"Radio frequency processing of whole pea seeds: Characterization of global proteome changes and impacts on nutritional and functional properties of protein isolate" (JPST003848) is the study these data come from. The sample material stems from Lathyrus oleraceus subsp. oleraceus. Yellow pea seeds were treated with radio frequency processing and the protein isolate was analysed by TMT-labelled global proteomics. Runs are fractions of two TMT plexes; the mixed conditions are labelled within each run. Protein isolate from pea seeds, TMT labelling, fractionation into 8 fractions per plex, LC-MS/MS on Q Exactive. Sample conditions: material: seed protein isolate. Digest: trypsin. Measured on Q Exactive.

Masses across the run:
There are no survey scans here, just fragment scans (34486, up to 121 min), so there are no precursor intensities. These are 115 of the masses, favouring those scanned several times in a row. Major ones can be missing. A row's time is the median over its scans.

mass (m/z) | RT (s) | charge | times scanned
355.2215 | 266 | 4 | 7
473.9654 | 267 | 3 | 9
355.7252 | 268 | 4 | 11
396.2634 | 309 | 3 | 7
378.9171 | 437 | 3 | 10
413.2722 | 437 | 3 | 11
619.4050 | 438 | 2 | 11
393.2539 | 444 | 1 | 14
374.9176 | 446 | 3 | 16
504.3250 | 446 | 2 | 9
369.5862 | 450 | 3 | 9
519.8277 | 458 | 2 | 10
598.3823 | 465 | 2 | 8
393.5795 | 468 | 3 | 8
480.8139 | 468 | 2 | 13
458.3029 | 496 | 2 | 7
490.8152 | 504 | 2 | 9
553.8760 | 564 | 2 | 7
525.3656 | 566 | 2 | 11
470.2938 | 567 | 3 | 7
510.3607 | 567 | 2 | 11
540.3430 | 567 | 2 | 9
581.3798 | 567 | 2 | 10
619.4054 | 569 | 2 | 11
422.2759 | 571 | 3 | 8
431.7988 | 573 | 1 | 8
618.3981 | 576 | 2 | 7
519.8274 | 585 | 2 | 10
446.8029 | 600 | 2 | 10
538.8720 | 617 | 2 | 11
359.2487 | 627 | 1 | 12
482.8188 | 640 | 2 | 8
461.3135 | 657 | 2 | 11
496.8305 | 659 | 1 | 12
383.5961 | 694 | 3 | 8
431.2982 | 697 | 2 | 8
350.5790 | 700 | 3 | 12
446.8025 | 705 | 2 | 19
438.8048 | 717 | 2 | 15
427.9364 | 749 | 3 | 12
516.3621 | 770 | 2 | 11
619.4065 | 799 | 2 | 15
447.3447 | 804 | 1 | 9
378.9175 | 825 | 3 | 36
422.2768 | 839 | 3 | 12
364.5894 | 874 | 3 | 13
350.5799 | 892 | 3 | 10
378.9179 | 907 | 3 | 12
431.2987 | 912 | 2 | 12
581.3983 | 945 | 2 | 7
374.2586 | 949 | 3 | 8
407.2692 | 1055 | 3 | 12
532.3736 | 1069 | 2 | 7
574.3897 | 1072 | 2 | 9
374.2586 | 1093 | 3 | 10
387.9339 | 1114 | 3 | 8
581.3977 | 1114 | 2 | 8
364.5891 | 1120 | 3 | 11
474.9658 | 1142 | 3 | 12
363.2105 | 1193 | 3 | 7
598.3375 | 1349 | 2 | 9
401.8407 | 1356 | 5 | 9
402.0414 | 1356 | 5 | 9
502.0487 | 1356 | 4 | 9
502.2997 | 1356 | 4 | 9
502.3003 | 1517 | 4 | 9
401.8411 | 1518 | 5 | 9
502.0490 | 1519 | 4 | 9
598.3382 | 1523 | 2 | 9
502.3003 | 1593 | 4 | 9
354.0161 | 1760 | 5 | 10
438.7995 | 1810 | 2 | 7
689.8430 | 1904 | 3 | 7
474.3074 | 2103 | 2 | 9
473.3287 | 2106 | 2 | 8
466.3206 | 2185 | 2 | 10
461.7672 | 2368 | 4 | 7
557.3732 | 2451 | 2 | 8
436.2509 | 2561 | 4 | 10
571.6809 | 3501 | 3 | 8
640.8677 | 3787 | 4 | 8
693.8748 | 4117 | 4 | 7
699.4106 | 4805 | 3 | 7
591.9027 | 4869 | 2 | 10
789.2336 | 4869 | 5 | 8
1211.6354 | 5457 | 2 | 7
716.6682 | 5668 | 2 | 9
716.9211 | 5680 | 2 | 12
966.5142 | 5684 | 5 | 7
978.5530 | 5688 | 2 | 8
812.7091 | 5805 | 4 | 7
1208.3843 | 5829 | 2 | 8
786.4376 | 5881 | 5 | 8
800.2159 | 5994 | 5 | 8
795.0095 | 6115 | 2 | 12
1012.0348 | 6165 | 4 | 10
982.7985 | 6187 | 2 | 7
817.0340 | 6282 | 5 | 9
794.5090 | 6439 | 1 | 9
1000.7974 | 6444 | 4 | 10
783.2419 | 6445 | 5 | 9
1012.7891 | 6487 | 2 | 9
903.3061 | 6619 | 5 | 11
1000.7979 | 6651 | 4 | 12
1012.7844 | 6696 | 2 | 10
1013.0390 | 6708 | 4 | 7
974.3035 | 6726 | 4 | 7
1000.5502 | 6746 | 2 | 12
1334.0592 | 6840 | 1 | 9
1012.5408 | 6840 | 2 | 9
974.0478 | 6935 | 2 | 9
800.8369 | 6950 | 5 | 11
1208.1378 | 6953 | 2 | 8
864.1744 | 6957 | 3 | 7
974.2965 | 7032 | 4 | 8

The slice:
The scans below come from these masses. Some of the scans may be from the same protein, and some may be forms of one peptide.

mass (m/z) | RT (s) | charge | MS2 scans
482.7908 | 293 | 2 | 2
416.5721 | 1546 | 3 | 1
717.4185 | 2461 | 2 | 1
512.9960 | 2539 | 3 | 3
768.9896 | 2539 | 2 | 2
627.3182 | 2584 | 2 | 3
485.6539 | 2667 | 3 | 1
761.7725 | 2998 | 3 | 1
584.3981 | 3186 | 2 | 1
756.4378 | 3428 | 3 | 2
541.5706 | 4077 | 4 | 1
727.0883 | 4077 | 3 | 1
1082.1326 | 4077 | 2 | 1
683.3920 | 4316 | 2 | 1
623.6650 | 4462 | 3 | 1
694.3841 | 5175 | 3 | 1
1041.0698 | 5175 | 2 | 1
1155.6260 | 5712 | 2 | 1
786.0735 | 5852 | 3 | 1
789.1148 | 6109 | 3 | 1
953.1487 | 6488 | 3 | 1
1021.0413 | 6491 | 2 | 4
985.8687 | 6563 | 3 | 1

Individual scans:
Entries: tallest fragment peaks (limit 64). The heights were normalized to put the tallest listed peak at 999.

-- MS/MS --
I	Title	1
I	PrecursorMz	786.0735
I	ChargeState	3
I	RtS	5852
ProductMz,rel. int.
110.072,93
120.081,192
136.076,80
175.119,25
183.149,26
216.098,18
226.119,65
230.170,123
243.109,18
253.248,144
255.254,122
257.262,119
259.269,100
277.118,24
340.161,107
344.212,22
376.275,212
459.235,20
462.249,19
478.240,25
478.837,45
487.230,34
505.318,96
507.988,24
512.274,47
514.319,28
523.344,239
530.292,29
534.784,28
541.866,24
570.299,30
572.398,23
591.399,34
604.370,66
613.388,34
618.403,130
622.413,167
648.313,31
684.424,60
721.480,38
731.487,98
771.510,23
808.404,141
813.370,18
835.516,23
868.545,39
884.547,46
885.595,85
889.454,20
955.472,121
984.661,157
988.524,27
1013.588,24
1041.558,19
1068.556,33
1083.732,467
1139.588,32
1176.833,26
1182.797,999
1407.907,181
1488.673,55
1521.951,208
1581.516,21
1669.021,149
Plausible peptides: {"[+229.1629]-NTFTDFIAC[+45.9877]AEHLIEK[+229.1629]": "90%"}
Source protein: Prolyl endopeptidase (KIW84_066336, A0A9D5ABH3)
Peak assignments:
376.275,y1
505.318,y2
618.403,y3
731.487,y4
868.545,y5
344.212,b1
808.404,b5
955.472,b6
1068.556,b7
1139.588,b8
1488.673,b11
813.370,b12²⁺
110.072,imm(H)
120.081,imm(F)
230.170,cleaved tag

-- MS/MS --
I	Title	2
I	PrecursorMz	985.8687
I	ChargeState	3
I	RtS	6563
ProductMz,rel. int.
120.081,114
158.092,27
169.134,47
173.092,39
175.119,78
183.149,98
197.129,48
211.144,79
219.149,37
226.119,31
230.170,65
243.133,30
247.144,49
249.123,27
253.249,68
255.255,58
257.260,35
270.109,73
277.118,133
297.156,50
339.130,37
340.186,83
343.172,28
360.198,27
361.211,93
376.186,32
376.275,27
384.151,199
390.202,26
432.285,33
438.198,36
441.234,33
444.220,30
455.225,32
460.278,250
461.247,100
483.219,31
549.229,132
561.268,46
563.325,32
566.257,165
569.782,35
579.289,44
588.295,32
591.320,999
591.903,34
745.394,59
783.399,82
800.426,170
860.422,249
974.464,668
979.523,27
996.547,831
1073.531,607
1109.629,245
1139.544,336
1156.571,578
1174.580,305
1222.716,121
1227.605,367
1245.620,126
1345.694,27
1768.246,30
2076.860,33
Plausible peptides: {"[TMT6plex]-MVMPGDNVTAVFELILPVPLETGQR": "99%"}
Source protein: Elongation factor Tu (KIW84_032255, A0A9D4XX16)
Peak assignments:
175.119,y1
360.198,y3
461.247,y4
800.426,y7
996.547,y9
1109.629,y10
1222.716,y11
361.211,b1
460.278,b2
591.320,b3
745.394,b5
860.422,b6
974.464,b7
1073.531,b8
1174.580,b9
1245.620,b10
158.092,y1-NH3
343.172,y3-NH3
444.220,y4-NH3
783.399,y7-NH3
979.523,y9-NH3
1156.571,b9-H2O
1227.605,b10-H2O
432.285,a2
563.325,a3
169.134,internal PV-CO
173.092,internal TA
183.149,internal LP-CO
197.129,internal PV
211.144,internal LP
219.149,internal VF-CO
243.133,internal EL
247.144,internal VF
249.123,internal FE-CO
270.109,internal PGD
277.118,internal FE
340.186,internal PLE
376.186,internal VFE
384.151,internal PGDN
390.202,internal FEL
441.234,internal PLET
483.219,internal PGDNV
120.081,imm(F)
230.170,cleaved tag

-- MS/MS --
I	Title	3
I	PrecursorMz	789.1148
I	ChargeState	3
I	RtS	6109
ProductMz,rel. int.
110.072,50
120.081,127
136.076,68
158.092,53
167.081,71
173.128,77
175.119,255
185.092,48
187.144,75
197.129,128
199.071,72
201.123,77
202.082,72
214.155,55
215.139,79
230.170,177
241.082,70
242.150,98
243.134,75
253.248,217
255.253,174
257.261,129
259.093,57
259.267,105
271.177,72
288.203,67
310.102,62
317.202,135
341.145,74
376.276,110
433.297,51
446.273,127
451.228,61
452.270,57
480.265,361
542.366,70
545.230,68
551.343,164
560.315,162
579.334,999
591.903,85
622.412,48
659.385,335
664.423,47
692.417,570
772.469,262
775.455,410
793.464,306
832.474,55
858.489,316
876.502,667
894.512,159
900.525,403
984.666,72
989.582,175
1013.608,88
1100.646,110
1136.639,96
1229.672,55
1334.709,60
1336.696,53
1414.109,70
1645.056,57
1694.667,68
Plausible peptides: {"[TMT6plex]-SYVITTLEESIQLVNSAIR": "99%"}
Source protein: DUF7906 domain-containing protein (KIW84_011317, A0A9D4YN34)
Peak assignments:
175.119,y1
288.203,y2
446.273,y4
560.315,y5
659.385,y6
772.469,y7
900.525,y8
1013.608,y9
1100.646,y10
317.202,b1
480.265,b2
579.334,b3
692.417,b4
793.464,b5
894.512,b6
1136.639,b8
158.092,y1-NH3
271.177,y2-NH3
775.455,b5-H2O
876.502,b6-H2O
989.582,b7-H2O
1334.709,b10-H2O
452.270,a2
551.343,a3
664.423,a4
173.128,internal SI-CO
187.144,internal IT-CO
197.129,internal IT-H2O
201.123,internal SI
202.082,internal NS
214.155,internal IQ-CO
215.139,internal IT
241.082,internal EE-H2O
242.150,internal IQ
243.134,internal LE
259.093,internal EE
136.076,imm(Y)
230.170,cleaved tag

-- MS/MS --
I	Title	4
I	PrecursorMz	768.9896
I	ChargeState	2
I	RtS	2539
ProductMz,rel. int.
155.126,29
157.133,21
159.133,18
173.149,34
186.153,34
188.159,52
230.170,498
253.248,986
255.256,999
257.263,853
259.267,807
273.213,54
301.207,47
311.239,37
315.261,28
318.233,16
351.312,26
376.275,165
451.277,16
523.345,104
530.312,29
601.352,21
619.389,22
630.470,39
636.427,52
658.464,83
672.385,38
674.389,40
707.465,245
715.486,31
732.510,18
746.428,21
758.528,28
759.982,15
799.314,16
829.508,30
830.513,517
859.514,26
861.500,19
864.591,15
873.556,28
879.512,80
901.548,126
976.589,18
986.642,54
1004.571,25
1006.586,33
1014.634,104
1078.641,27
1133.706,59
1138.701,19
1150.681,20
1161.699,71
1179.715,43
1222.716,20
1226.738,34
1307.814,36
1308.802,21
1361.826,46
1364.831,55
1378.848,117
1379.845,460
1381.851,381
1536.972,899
Plausible peptides: {"[TMT6plex]-AK[TMT6plex]GDALFK[TMT6plex]": "99%"}
Source protein: ABA-responsive protein ABR18 (Q06930)
Peak assignments:
376.275,y1
523.345,y2
636.427,y3
707.465,y4
879.512,y6
301.207,b1
658.464,b2
715.486,b3
830.513,b4
901.548,b5
451.277,b5²⁺
1014.634,b6
1161.699,b7
861.500,y6-H2O
273.213,a1
630.470,a2
873.556,a5
986.642,a6
1133.706,a7
759.982,precursor-H2O²⁺
1536.972,precursor
230.170,cleaved tag

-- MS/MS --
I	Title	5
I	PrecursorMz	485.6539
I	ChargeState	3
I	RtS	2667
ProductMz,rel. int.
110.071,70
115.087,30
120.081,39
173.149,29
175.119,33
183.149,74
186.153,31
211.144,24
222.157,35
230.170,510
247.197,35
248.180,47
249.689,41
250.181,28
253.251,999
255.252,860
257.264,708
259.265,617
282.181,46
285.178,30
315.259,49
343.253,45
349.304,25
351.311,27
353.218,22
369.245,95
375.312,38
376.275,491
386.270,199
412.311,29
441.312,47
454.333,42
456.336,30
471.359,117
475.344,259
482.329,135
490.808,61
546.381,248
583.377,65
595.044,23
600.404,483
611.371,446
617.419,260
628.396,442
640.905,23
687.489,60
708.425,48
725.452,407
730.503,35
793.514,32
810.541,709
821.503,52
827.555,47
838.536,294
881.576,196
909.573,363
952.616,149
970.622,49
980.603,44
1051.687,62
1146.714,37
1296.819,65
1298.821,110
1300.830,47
Plausible peptides: {"[TMT6plex]-RLEPLAAVK[TMT6plex]": "99%"}
Source protein: Uncharacterized protein (KIW84_057485, A0A9D4X3T6)
Peak assignments:
376.275,y1
475.344,y2
546.381,y3
617.419,y4
730.503,y5
827.555,y6
386.270,b1
250.181,b2²⁺
628.396,b3
725.452,b4
838.536,b5
909.573,b6
980.603,b7
490.808,b7²⁺
482.329,b2-NH3
611.371,b3-NH3
708.425,b4-NH3
821.503,b5-NH3
471.359,a2
600.404,a3
810.541,a5
881.576,a6
952.616,a7
183.149,internal PL-CO
211.144,internal PL
282.181,internal PLA
353.218,internal PLAA
230.170,cleaved tag

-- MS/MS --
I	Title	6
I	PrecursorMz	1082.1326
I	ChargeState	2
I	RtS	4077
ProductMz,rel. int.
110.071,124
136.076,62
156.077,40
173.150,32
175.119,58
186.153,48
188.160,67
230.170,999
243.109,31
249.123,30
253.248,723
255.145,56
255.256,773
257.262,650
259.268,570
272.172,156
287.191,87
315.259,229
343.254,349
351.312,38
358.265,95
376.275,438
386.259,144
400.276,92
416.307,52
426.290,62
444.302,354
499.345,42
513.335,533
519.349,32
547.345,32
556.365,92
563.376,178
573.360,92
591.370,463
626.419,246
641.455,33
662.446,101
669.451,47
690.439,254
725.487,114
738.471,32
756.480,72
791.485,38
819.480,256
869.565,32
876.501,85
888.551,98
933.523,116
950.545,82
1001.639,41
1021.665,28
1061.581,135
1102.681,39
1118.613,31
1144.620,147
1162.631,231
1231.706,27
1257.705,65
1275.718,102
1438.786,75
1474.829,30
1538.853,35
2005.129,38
Plausible peptides: {"[TMT6plex]-LTFVEGGQTLYVLHK[TMT6plex]": "99%"}
Source protein: ABA-responsive protein ABR18 (Q06930)
Peak assignments:
376.275,y1
513.335,y2
626.419,y3
725.487,y4
888.551,y5
1001.639,y6
1102.681,y7
343.254,b1
444.302,b2
591.370,b3
690.439,b4
819.480,b5
876.501,b6
933.523,b7
1061.581,b8
1162.631,b9
1275.718,b10
1438.786,b11
358.265,y1-H2O
426.290,b2-H2O
573.360,b3-H2O
1144.620,b9-H2O
1257.705,b10-H2O
315.259,a1
416.307,a2
563.376,a3
662.446,a4
791.485,a5
243.109,internal GGQ
249.123,internal TF
110.071,imm(H)
136.076,imm(Y)
230.170,cleaved tag

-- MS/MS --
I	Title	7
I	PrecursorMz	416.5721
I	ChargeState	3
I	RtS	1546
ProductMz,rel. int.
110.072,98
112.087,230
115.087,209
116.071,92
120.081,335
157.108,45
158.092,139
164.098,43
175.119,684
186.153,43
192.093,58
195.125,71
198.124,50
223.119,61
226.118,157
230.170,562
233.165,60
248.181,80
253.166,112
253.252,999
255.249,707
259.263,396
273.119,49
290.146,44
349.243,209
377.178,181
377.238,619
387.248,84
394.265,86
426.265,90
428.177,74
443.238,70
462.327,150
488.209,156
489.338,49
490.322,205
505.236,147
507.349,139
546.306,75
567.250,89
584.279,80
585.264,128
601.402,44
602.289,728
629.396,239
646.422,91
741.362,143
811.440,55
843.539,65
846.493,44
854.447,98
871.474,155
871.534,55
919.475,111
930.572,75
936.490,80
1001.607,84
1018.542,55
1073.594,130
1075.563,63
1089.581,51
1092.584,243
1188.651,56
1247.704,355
Plausible peptides: {"[TMT6plex]-FIRPQSDR": "99%"}
Source protein: 60S ribosomal protein L32-1 (KIW84_034707, A0A9D4XZ51)
Peak assignments:
175.119,y1
290.146,y2
377.178,y3
505.236,y4
602.289,y5
871.474,y7
377.238,b1
490.322,b2
646.422,b3
871.534,b5
1073.594,b7
157.108,y1-H2O
158.092,y1-NH3
273.119,y2-NH3
488.209,y4-NH3
584.279,y5-H2O
585.264,y5-NH3
741.362,y6-NH3
854.447,y7-NH3
629.396,b3-NH3
349.243,a1
462.327,a2
843.539,a5
1247.704,precursor
198.124,internal PQ-CO
226.118,internal PQ
428.177,internal PQSD
112.087,imm(R-NH3)
120.081,imm(F)
230.170,cleaved tag

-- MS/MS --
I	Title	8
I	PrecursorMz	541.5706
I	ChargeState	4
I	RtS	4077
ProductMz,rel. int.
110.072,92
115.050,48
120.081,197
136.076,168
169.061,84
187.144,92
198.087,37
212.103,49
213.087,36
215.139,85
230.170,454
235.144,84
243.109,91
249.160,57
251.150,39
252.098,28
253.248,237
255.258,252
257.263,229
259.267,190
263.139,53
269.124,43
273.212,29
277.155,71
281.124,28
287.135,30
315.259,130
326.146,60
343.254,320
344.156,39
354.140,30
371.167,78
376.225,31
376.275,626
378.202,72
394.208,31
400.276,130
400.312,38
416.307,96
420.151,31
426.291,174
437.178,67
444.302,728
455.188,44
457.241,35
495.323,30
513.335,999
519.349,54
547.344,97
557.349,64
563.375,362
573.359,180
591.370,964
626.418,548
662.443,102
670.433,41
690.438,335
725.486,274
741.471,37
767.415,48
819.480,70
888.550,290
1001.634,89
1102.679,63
The same neutral mass as scan 6, at another charge and at about the same time. Shared peaks include that scan's b5, y1, y2, y3, y4, y5, y6 and y7.
Plausible peptides: {"[TMT6plex]-LTFVEGGQTLYVLHK[TMT6plex]": "99%"}
Source protein: ABA-responsive protein ABR18 (Q06930)
Peak assignments:
376.275,y1
513.335,y2
626.418,y3
725.486,y4
888.550,y5
1001.634,y6
1102.679,y7
343.254,b1
444.302,b2
591.370,b3
690.438,b4
819.480,b5
495.323,y2-H2O
426.291,b2-H2O
573.359,b3-H2O
315.259,a1
416.307,a2
563.375,a3
662.443,a4
115.050,internal GG
187.144,internal TL-CO
215.139,internal TL
235.144,internal YV-CO
243.109,internal GGQ
249.160,internal LY-CO
251.150,internal LH
263.139,internal YV
269.124,internal GQT-H2O
277.155,internal LY
287.135,internal GQT
344.156,internal GGQT
376.225,internal LYV
378.202,internal TLY
110.072,imm(H)
120.081,imm(F)
136.076,imm(Y)
230.170,cleaved tag

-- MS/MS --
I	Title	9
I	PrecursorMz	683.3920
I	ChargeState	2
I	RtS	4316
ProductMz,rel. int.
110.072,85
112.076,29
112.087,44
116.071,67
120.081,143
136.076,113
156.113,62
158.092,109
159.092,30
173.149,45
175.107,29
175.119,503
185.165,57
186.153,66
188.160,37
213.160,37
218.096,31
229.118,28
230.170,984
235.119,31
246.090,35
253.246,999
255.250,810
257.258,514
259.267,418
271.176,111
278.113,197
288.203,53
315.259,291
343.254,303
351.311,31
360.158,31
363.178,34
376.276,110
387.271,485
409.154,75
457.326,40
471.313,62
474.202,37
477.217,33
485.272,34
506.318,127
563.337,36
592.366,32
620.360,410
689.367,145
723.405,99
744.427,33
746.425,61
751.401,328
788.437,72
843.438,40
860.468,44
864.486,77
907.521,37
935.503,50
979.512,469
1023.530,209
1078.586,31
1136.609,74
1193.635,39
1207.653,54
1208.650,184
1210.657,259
Plausible peptides: {"[TMT6plex]-IYNMIDVLR": "99%"}
Source protein: 4-hydroxy-tetrahydrodipicolinate reductase (KIW84_042735, A0A9D4XFA7)
Peak assignments:
175.119,y1
288.203,y2
387.271,y3
746.425,y6
860.468,y7
1023.530,y8
343.254,b1
506.318,b2
620.360,b3
751.401,b4
864.486,b5
979.512,b6
1078.586,b7
158.092,y1-NH3
271.176,y2-NH3
485.272,y4-NH3
843.438,y7-NH3
315.259,a1
592.366,a3
723.405,a4
360.158,internal MID
409.154,internal YNM
474.202,internal NMID
112.087,imm(R-NH3)
136.076,imm(Y)
230.170,cleaved tag

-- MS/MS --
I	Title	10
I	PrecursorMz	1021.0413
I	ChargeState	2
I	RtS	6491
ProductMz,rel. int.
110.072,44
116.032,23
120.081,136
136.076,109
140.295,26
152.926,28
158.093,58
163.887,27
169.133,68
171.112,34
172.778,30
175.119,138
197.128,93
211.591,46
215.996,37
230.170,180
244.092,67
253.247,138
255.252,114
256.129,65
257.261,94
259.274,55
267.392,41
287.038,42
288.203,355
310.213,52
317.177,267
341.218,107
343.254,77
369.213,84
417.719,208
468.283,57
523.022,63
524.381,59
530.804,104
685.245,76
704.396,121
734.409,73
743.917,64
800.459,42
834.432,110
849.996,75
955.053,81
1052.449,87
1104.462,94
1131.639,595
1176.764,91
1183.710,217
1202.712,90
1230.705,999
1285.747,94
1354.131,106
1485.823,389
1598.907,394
Plausible peptides: unidentified
A peptide near this m/z would explain some peaks: [TMT6plex]-FREGDIIAVPTGIVFWMYNDQDTPVIAVSLTDIR, 4+, precursor 1021.03. Ions: y1 175.119, y2 288.203, y6 704.396, b5 834.432, b8 1131.639, y11 1183.710, b9 1230.705, b12 1485.823, b13 1598.907

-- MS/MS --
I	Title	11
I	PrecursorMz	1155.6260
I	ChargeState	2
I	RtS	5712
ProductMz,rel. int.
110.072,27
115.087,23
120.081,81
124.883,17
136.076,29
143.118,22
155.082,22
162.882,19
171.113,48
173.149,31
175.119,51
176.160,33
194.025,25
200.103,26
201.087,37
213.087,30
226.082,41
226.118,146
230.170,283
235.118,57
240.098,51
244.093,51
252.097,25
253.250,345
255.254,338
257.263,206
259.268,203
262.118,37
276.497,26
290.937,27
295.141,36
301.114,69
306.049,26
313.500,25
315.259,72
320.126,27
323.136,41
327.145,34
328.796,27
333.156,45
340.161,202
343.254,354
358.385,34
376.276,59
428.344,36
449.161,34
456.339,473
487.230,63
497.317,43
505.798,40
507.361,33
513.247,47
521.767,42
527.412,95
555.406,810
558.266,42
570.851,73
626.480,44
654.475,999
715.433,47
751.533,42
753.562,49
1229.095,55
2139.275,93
Plausible peptides: no confident match

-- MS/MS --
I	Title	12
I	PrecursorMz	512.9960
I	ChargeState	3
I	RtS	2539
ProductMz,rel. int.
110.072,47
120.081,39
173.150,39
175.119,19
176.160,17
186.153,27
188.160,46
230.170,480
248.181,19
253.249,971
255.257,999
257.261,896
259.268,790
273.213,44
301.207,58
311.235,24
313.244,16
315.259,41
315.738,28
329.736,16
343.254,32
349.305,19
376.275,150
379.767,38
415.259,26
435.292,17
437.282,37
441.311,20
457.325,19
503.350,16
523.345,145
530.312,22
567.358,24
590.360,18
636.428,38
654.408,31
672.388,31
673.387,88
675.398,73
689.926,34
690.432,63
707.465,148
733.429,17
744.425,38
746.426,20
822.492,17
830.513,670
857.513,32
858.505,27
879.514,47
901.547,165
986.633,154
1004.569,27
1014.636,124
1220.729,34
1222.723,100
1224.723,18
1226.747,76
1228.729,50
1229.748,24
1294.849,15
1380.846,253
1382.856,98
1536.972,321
The same neutral mass as scan 4, at another charge and at about the same time. The peaks in common include scan 4's b4, b5, b6, y1, y2, y3, y4 and y6.
Plausible peptides: {"[TMT6plex]-AK[TMT6plex]GDALFK[TMT6plex]": "99%"}
Source protein: ABA-responsive protein ABR18 (Q06930)
Peak assignments:
376.275,y1
523.345,y2
636.428,y3
707.465,y4
822.492,y5
879.514,y6
301.207,b1
329.736,b2²⁺
830.513,b4
901.547,b5
1014.636,b6
690.432,y4-NH3
273.213,a1
986.633,a6
1536.972,precursor
530.312,internal K[TMT6plex]GD
120.081,imm(F)
230.170,cleaved tag

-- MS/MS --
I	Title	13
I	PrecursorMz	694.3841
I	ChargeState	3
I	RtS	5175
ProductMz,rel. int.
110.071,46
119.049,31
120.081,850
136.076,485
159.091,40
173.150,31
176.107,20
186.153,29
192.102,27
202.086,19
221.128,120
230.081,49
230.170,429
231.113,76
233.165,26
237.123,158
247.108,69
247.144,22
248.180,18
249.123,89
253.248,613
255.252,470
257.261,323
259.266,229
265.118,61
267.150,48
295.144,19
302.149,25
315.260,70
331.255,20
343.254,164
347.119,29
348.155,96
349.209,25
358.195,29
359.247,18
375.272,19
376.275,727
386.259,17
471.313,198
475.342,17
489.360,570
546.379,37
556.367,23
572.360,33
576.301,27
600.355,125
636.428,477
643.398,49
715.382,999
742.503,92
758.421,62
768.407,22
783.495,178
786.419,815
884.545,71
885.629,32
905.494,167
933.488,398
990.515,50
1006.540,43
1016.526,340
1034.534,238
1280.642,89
Plausible peptides: {"[TMT6plex]-LQEDAFTYTFFLK[TMT6plex]": "99%"}
Source protein: Prolyl endopeptidase (KIW84_066336, A0A9D5ABH3)
Peak assignments:
376.275,y1
489.360,y2
636.428,y3
783.495,y4
884.545,y5
343.254,b1
471.313,b2
600.355,b3
715.382,b4
786.419,b5
933.488,b6
1034.534,b7
359.247,y1-NH3
768.407,b5-H2O
1016.526,b7-H2O
1280.642,b9-H2O
315.260,a1
572.360,a3
758.421,a5
905.494,a6
1006.540,a7
221.128,internal FT-CO
231.113,internal FT-H2O
237.123,internal TY-CO
247.108,internal TY-H2O
249.123,internal FT
265.118,internal TY
267.150,internal FF-CO
295.144,internal FF
120.081,imm(F)
136.076,imm(Y)
230.170,cleaved tag

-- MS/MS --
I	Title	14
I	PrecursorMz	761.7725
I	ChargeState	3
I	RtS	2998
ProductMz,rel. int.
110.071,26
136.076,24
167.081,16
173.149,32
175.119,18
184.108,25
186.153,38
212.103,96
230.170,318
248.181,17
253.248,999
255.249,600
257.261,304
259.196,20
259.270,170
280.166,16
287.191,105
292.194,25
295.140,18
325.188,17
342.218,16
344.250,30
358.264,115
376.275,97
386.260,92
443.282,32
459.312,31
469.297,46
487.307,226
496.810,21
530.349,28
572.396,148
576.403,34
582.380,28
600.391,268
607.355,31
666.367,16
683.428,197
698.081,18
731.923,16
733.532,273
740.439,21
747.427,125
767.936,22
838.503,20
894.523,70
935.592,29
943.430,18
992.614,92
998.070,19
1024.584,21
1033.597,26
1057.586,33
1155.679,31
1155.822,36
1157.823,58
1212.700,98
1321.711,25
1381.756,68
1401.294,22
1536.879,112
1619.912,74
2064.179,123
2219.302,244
Plausible peptides: {"[TMT6plex]-GVTLM[Oxidation]PNIGYGSDK[TMT6plex]K[TMT6plex]": "99%"}
Source protein: 60S ribosomal protein L32-1 (KIW84_034707, A0A9D4XZ51)
Peak assignments:
376.275,y1
733.532,y2
935.592,y4
992.614,y5
496.810,y5²⁺
1155.679,y6
1212.700,y7
1536.879,y10
287.191,b1
386.260,b2
487.307,b3
600.391,b4
747.427,b5
1619.912,y11-CH4SO
469.297,b3-H2O
582.380,b4-H2O
683.428,b5-CH4SO
894.523,b7-CH4SO
259.196,a1
358.264,a2
459.312,a3
572.396,a4
740.439,precursor-CH4SO³⁺
325.188,internal PNI
136.076,imm(Y)
230.170,cleaved tag

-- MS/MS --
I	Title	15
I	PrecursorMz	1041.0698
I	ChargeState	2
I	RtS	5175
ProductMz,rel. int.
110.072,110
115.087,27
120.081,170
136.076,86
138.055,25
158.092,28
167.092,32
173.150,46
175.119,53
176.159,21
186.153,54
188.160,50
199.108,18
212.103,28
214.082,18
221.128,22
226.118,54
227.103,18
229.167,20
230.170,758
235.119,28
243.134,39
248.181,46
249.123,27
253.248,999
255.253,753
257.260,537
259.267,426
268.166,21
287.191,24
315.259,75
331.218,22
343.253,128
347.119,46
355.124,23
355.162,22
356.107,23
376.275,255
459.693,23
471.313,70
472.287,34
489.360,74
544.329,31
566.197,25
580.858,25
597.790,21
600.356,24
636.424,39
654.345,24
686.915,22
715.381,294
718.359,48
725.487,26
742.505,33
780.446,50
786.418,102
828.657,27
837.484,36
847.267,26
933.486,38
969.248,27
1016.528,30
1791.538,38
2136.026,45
Same neutral mass as scan 13, at another charge and at about the same time. The peaks in common include scan 13's b2, b3, b4, b5, b6, y1, y2 and y3.
Plausible peptides: {"[TMT6plex]-LQEDAFTYTFFLK[TMT6plex]": "99%"}
Source protein: Prolyl endopeptidase (KIW84_066336, A0A9D5ABH3)
Peak assignments:
376.275,y1
489.360,y2
636.424,y3
343.253,b1
471.313,b2
600.356,b3
715.381,b4
786.418,b5
933.486,b6
1016.528,b7-H2O
315.259,a1
120.081,imm(F)
136.076,imm(Y)
230.170,cleaved tag

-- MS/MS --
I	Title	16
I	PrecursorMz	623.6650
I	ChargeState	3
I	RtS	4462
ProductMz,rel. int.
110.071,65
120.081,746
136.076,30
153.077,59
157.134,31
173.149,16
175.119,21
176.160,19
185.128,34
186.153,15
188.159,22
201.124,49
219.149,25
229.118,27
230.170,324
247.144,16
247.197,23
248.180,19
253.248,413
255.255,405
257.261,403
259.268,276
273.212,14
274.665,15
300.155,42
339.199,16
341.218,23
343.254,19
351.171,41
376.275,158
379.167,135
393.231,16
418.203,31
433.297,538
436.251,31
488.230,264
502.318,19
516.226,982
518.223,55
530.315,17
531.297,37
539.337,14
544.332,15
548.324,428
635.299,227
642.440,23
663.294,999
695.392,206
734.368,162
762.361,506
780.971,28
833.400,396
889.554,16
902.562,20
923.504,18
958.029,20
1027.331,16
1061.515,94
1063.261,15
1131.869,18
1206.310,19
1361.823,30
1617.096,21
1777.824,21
Plausible peptides: {"[+229.1629]-C[+45.9877]HFVAIDIFN[+0.9840]GK[+229.1629]": "90%"}
Source protein: Eukaryotic translation initiation factor 5A (KIW84_040257, A0A9D4X4R1)
Peak assignments:
376.275,y1
433.297,y2
548.324,y3
274.665,y3²⁺
695.392,y4
923.504,y6
379.167,b1
516.226,b2
663.294,b3
762.361,b4
833.400,b5
1061.515,b7
530.315,y3-H2O
531.297,y3-NH3
351.171,a1
488.230,a2
635.299,a3
734.368,a4
157.134,internal AI-CO
185.128,internal AI
201.124,internal ID-CO
219.149,internal FV-CO
229.118,internal ID
247.144,internal FV
300.155,internal AID
110.071,imm(H)
120.081,imm(F)
230.170,cleaved tag

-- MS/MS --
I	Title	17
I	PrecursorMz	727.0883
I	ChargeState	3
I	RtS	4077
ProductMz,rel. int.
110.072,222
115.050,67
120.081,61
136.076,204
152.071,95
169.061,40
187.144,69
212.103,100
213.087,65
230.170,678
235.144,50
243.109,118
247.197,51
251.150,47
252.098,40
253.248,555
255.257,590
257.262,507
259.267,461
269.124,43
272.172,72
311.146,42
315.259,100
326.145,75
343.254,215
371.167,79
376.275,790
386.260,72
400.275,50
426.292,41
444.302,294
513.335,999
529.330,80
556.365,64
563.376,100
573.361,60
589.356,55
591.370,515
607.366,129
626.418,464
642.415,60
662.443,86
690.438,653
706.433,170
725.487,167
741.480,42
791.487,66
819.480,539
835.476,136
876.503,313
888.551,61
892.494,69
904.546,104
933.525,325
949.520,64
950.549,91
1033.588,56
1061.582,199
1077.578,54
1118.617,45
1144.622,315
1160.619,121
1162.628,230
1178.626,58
Plausible peptides: unidentified

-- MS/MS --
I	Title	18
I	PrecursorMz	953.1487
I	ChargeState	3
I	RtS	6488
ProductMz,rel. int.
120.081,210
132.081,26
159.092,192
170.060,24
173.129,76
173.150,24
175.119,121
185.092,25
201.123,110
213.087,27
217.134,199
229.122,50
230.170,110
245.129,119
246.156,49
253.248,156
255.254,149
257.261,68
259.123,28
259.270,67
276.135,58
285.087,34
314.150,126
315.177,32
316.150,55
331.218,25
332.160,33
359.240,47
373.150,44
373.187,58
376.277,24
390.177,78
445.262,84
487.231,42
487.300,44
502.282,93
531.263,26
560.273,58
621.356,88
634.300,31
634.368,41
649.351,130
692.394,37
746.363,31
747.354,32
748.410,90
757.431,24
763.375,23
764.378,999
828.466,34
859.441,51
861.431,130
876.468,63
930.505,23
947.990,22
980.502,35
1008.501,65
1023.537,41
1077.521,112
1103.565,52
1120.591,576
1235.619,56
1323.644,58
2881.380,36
Plausible peptides: {"[TMT6plex]-TNGFDPFSLDLWDPFQNFQLAR": "75%", "other": "25%"}
Peak assignments:
175.119,y1
246.156,y2
359.240,y3
487.300,y4
634.368,y5
748.410,y6
876.468,y7
1023.537,y8
1120.591,y9
1235.619,y10
331.218,b1
445.262,b2
502.282,b3
649.351,b4
764.378,b5
861.431,b6
1008.501,b7
1323.644,b10
859.441,y7-NH3
1103.565,y9-NH3
746.363,b5-H2O
747.354,b5-NH3
1077.521,b8-H2O
621.356,a4
980.502,a7
173.129,internal SL-CO
185.092,internal DP-CO
201.123,internal SL
213.087,internal DP
217.134,internal PF-CO
245.129,internal PF
276.135,internal FQ
314.150,internal PFS-H2O
316.150,internal SLD
332.160,internal PFS
373.187,internal PFQ
390.177,internal FQN
487.231,internal PFQN
560.273,internal PFSLD
634.300,internal PFQNF
120.081,imm(F)
159.092,imm(W)
230.170,cleaved tag

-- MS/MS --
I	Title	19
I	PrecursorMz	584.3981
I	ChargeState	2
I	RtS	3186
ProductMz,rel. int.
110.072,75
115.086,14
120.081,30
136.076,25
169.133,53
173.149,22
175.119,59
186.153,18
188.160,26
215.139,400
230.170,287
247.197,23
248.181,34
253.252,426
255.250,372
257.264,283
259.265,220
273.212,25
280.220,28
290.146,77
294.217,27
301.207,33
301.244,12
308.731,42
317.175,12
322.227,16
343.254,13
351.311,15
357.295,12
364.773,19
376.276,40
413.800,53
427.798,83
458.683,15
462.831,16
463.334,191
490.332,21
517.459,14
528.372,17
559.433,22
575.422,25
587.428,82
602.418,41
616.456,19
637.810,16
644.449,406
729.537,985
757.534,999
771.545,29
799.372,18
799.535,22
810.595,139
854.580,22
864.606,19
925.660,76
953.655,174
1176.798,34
Plausible peptides: {"[TMT6plex]-K[TMT6plex]GIPVPV": "90%"}
Source protein: COP9 signalosome complex subunit 4 (KIW84_074812, A0A9D4VTR6)
Peak assignments:
215.139,y2
587.428,b1
644.449,b2
757.534,b3
854.580,b4
427.798,b4²⁺
953.655,b5
559.433,a1
616.456,a2
729.537,a3
925.660,a5
230.170,cleaved tag

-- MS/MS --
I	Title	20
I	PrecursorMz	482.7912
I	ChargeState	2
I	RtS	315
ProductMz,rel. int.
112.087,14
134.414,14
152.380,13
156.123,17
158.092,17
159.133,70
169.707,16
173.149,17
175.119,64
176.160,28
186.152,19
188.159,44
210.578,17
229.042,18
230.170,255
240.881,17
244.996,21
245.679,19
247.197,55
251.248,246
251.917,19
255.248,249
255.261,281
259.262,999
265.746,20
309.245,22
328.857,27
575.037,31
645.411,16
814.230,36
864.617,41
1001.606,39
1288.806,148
Plausible peptides: unidentified

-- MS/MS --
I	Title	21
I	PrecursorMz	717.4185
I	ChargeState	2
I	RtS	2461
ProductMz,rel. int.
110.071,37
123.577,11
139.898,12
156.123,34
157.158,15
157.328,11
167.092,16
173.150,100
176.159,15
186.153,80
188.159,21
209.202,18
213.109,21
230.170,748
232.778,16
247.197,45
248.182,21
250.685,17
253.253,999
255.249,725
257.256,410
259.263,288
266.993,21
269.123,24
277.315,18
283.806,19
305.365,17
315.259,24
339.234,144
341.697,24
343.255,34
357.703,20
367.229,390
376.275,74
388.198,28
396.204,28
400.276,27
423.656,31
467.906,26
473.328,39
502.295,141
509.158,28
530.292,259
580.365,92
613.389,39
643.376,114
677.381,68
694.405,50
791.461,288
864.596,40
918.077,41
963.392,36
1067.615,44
Plausible peptides: {"[TMT6plex]-HYLPNGFK[TMT6plex]": "99%"}
Source protein: 60S ribosomal protein L32-1 (KIW84_034707, A0A9D4XZ51)
Peak assignments:
376.275,y1
580.365,y3
694.405,y4
791.461,y5
1067.615,y7
367.229,b1
530.292,b2
643.376,b3
677.381,y4-NH3
339.234,a1
502.295,a2
269.123,internal PNG
110.071,imm(H)
230.170,cleaved tag

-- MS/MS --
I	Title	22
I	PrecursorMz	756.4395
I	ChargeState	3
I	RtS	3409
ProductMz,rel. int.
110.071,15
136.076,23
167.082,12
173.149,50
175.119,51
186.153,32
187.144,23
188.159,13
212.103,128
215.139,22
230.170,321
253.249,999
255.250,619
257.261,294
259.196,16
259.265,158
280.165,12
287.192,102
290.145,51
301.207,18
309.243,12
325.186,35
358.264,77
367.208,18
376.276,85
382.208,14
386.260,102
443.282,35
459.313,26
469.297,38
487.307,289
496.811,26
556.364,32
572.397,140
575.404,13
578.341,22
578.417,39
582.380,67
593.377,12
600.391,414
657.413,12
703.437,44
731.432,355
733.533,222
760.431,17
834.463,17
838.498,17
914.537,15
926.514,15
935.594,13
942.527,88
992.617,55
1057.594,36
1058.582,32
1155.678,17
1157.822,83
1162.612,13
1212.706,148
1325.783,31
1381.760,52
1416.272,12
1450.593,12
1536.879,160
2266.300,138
Relative to scan 14, the neutral mass is about 16.00 Da lighter. The peaks in common include that scan's y1, y2, y4, y5, y5²⁺, y6, y7 and y10. Moved by the same mass: that scan's b5 to 731.432.
Plausible peptides: {"[TMT6plex]-GVTLMPNIGYGSDK[TMT6plex]K[TMT6plex]": "99%"}
Source protein: 60S ribosomal protein L32-1 (KIW84_034707, A0A9D4XZ51)
Peak assignments:
376.276,y1
733.533,y2
935.594,y4
992.617,y5
496.811,y5²⁺
1155.678,y6
578.341,y6²⁺
1212.706,y7
1325.783,y8
1536.879,y10
834.463,y11²⁺
287.192,b1
386.260,b2
487.307,b3
600.391,b4
731.432,b5
942.527,b7
760.431,y10-NH3²⁺
469.297,b3-H2O
582.380,b4-H2O
259.196,a1
358.264,a2
459.313,a3
572.397,a4
703.437,a5
914.537,a7
325.186,internal PNI
382.208,internal PNIG
136.076,imm(Y)
230.170,cleaved tag

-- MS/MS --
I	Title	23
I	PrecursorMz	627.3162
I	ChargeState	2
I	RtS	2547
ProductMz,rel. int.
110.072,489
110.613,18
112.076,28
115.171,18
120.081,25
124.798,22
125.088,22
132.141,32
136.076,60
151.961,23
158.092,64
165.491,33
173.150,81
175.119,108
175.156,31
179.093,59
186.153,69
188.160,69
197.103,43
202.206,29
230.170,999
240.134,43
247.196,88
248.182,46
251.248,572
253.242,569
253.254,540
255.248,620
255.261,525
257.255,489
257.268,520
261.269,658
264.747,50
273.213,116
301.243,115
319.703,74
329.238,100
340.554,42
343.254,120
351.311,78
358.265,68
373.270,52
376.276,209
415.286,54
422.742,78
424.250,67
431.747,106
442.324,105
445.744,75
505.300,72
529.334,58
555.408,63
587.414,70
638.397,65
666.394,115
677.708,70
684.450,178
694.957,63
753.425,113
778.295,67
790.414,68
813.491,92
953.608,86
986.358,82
Plausible peptides: none found

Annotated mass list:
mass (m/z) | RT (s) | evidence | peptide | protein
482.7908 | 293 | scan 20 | unlabelled | -
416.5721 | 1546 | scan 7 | [TMT6plex]-FIRPQSDR | 60S ribosomal protein L32-1 (A0A9D4XZ51)
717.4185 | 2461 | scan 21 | [TMT6plex]-HYLPNGFK[TMT6plex] | 60S ribosomal protein L32-1 (A0A9D4XZ51)
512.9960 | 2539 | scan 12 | [TMT6plex]-AK[TMT6plex]GDALFK[TMT6plex] | ABA-responsive protein ABR18 (Q06930)
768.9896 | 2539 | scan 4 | [TMT6plex]-AK[TMT6plex]GDALFK[TMT6plex] | ABA-responsive protein ABR18 (Q06930)
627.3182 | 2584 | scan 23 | unlabelled | -
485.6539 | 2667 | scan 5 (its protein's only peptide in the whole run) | [TMT6plex]-RLEPLAAVK[TMT6plex] | Uncharacterized protein (A0A9D4X3T6) (rests on one peptide)
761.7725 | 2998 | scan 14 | [TMT6plex]-GVTLM[Oxidation]PNIGYGSDK[TMT6plex]K[TMT6plex] | 60S ribosomal protein L32-1 (A0A9D4XZ51)
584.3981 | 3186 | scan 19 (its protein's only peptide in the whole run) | [TMT6plex]-K[TMT6plex]GIPVPV | COP9 signalosome complex subunit 4 (A0A9D4VTR6) (rests on one peptide)
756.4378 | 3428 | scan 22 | [TMT6plex]-GVTLMPNIGYGSDK[TMT6plex]K[TMT6plex] | 60S ribosomal protein L32-1 (A0A9D4XZ51)
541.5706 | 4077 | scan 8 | [TMT6plex]-LTFVEGGQTLYVLHK[TMT6plex] | ABA-responsive protein ABR18 (Q06930)
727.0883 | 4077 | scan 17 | unlabelled | -
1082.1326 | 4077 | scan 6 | [TMT6plex]-LTFVEGGQTLYVLHK[TMT6plex] | ABA-responsive protein ABR18 (Q06930)
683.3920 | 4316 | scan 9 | [TMT6plex]-IYNMIDVLR | 4-hydroxy-tetrahydrodipicolinate reductase (A0A9D4XFA7)
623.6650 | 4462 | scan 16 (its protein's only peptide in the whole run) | [+229.1629]-C[+45.9877]HFVAIDIFN[+0.9840]GK[+229.1629] | Eukaryotic translation initiation factor 5A (A0A9D4X4R1) (rests on one peptide)
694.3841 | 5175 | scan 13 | [TMT6plex]-LQEDAFTYTFFLK[TMT6plex] | Prolyl endopeptidase (A0A9D5ABH3)
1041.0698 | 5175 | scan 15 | [TMT6plex]-LQEDAFTYTFFLK[TMT6plex] | Prolyl endopeptidase (A0A9D5ABH3)
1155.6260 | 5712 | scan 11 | unlabelled | -
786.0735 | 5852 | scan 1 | [+229.1629]-NTFTDFIAC[+45.9877]AEHLIEK[+229.1629] | Prolyl endopeptidase (A0A9D5ABH3)
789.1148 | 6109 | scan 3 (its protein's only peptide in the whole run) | [TMT6plex]-SYVITTLEESIQLVNSAIR | DUF7906 domain-containing protein (A0A9D4YN34) (rests on one peptide)
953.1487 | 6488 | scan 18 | [TMT6plex]-TNGFDPFSLDLWDPFQNFQLAR (uncertain) | -
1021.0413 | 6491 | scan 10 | unlabelled | -
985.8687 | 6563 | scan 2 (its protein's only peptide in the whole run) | [TMT6plex]-MVMPGDNVTAVFELILPVPLETGQR | Elongation factor Tu (A0A9D4XX16) (rests on one peptide)

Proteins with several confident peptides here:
- Scans 1, 13 and 15: 2 peptides of Prolyl endopeptidase (KIW84_066336, A0A9D5ABH3). These scans cover residues 584-599 and 743-755 of its 775 residues.
- Scans 4, 6, 8 and 12: 2 peptides of ABA-responsive protein ABR18 (Q06930). These scans cover residues 56-70 and 138-145 of its 158 residues.
- Scans 7, 14, 21 and 22: 3 peptides of 60S ribosomal protein L32-1 (KIW84_034707, A0A9D4XZ51). These scans cover residues 154-161, 185-199 and 202-209 of its 269 residues.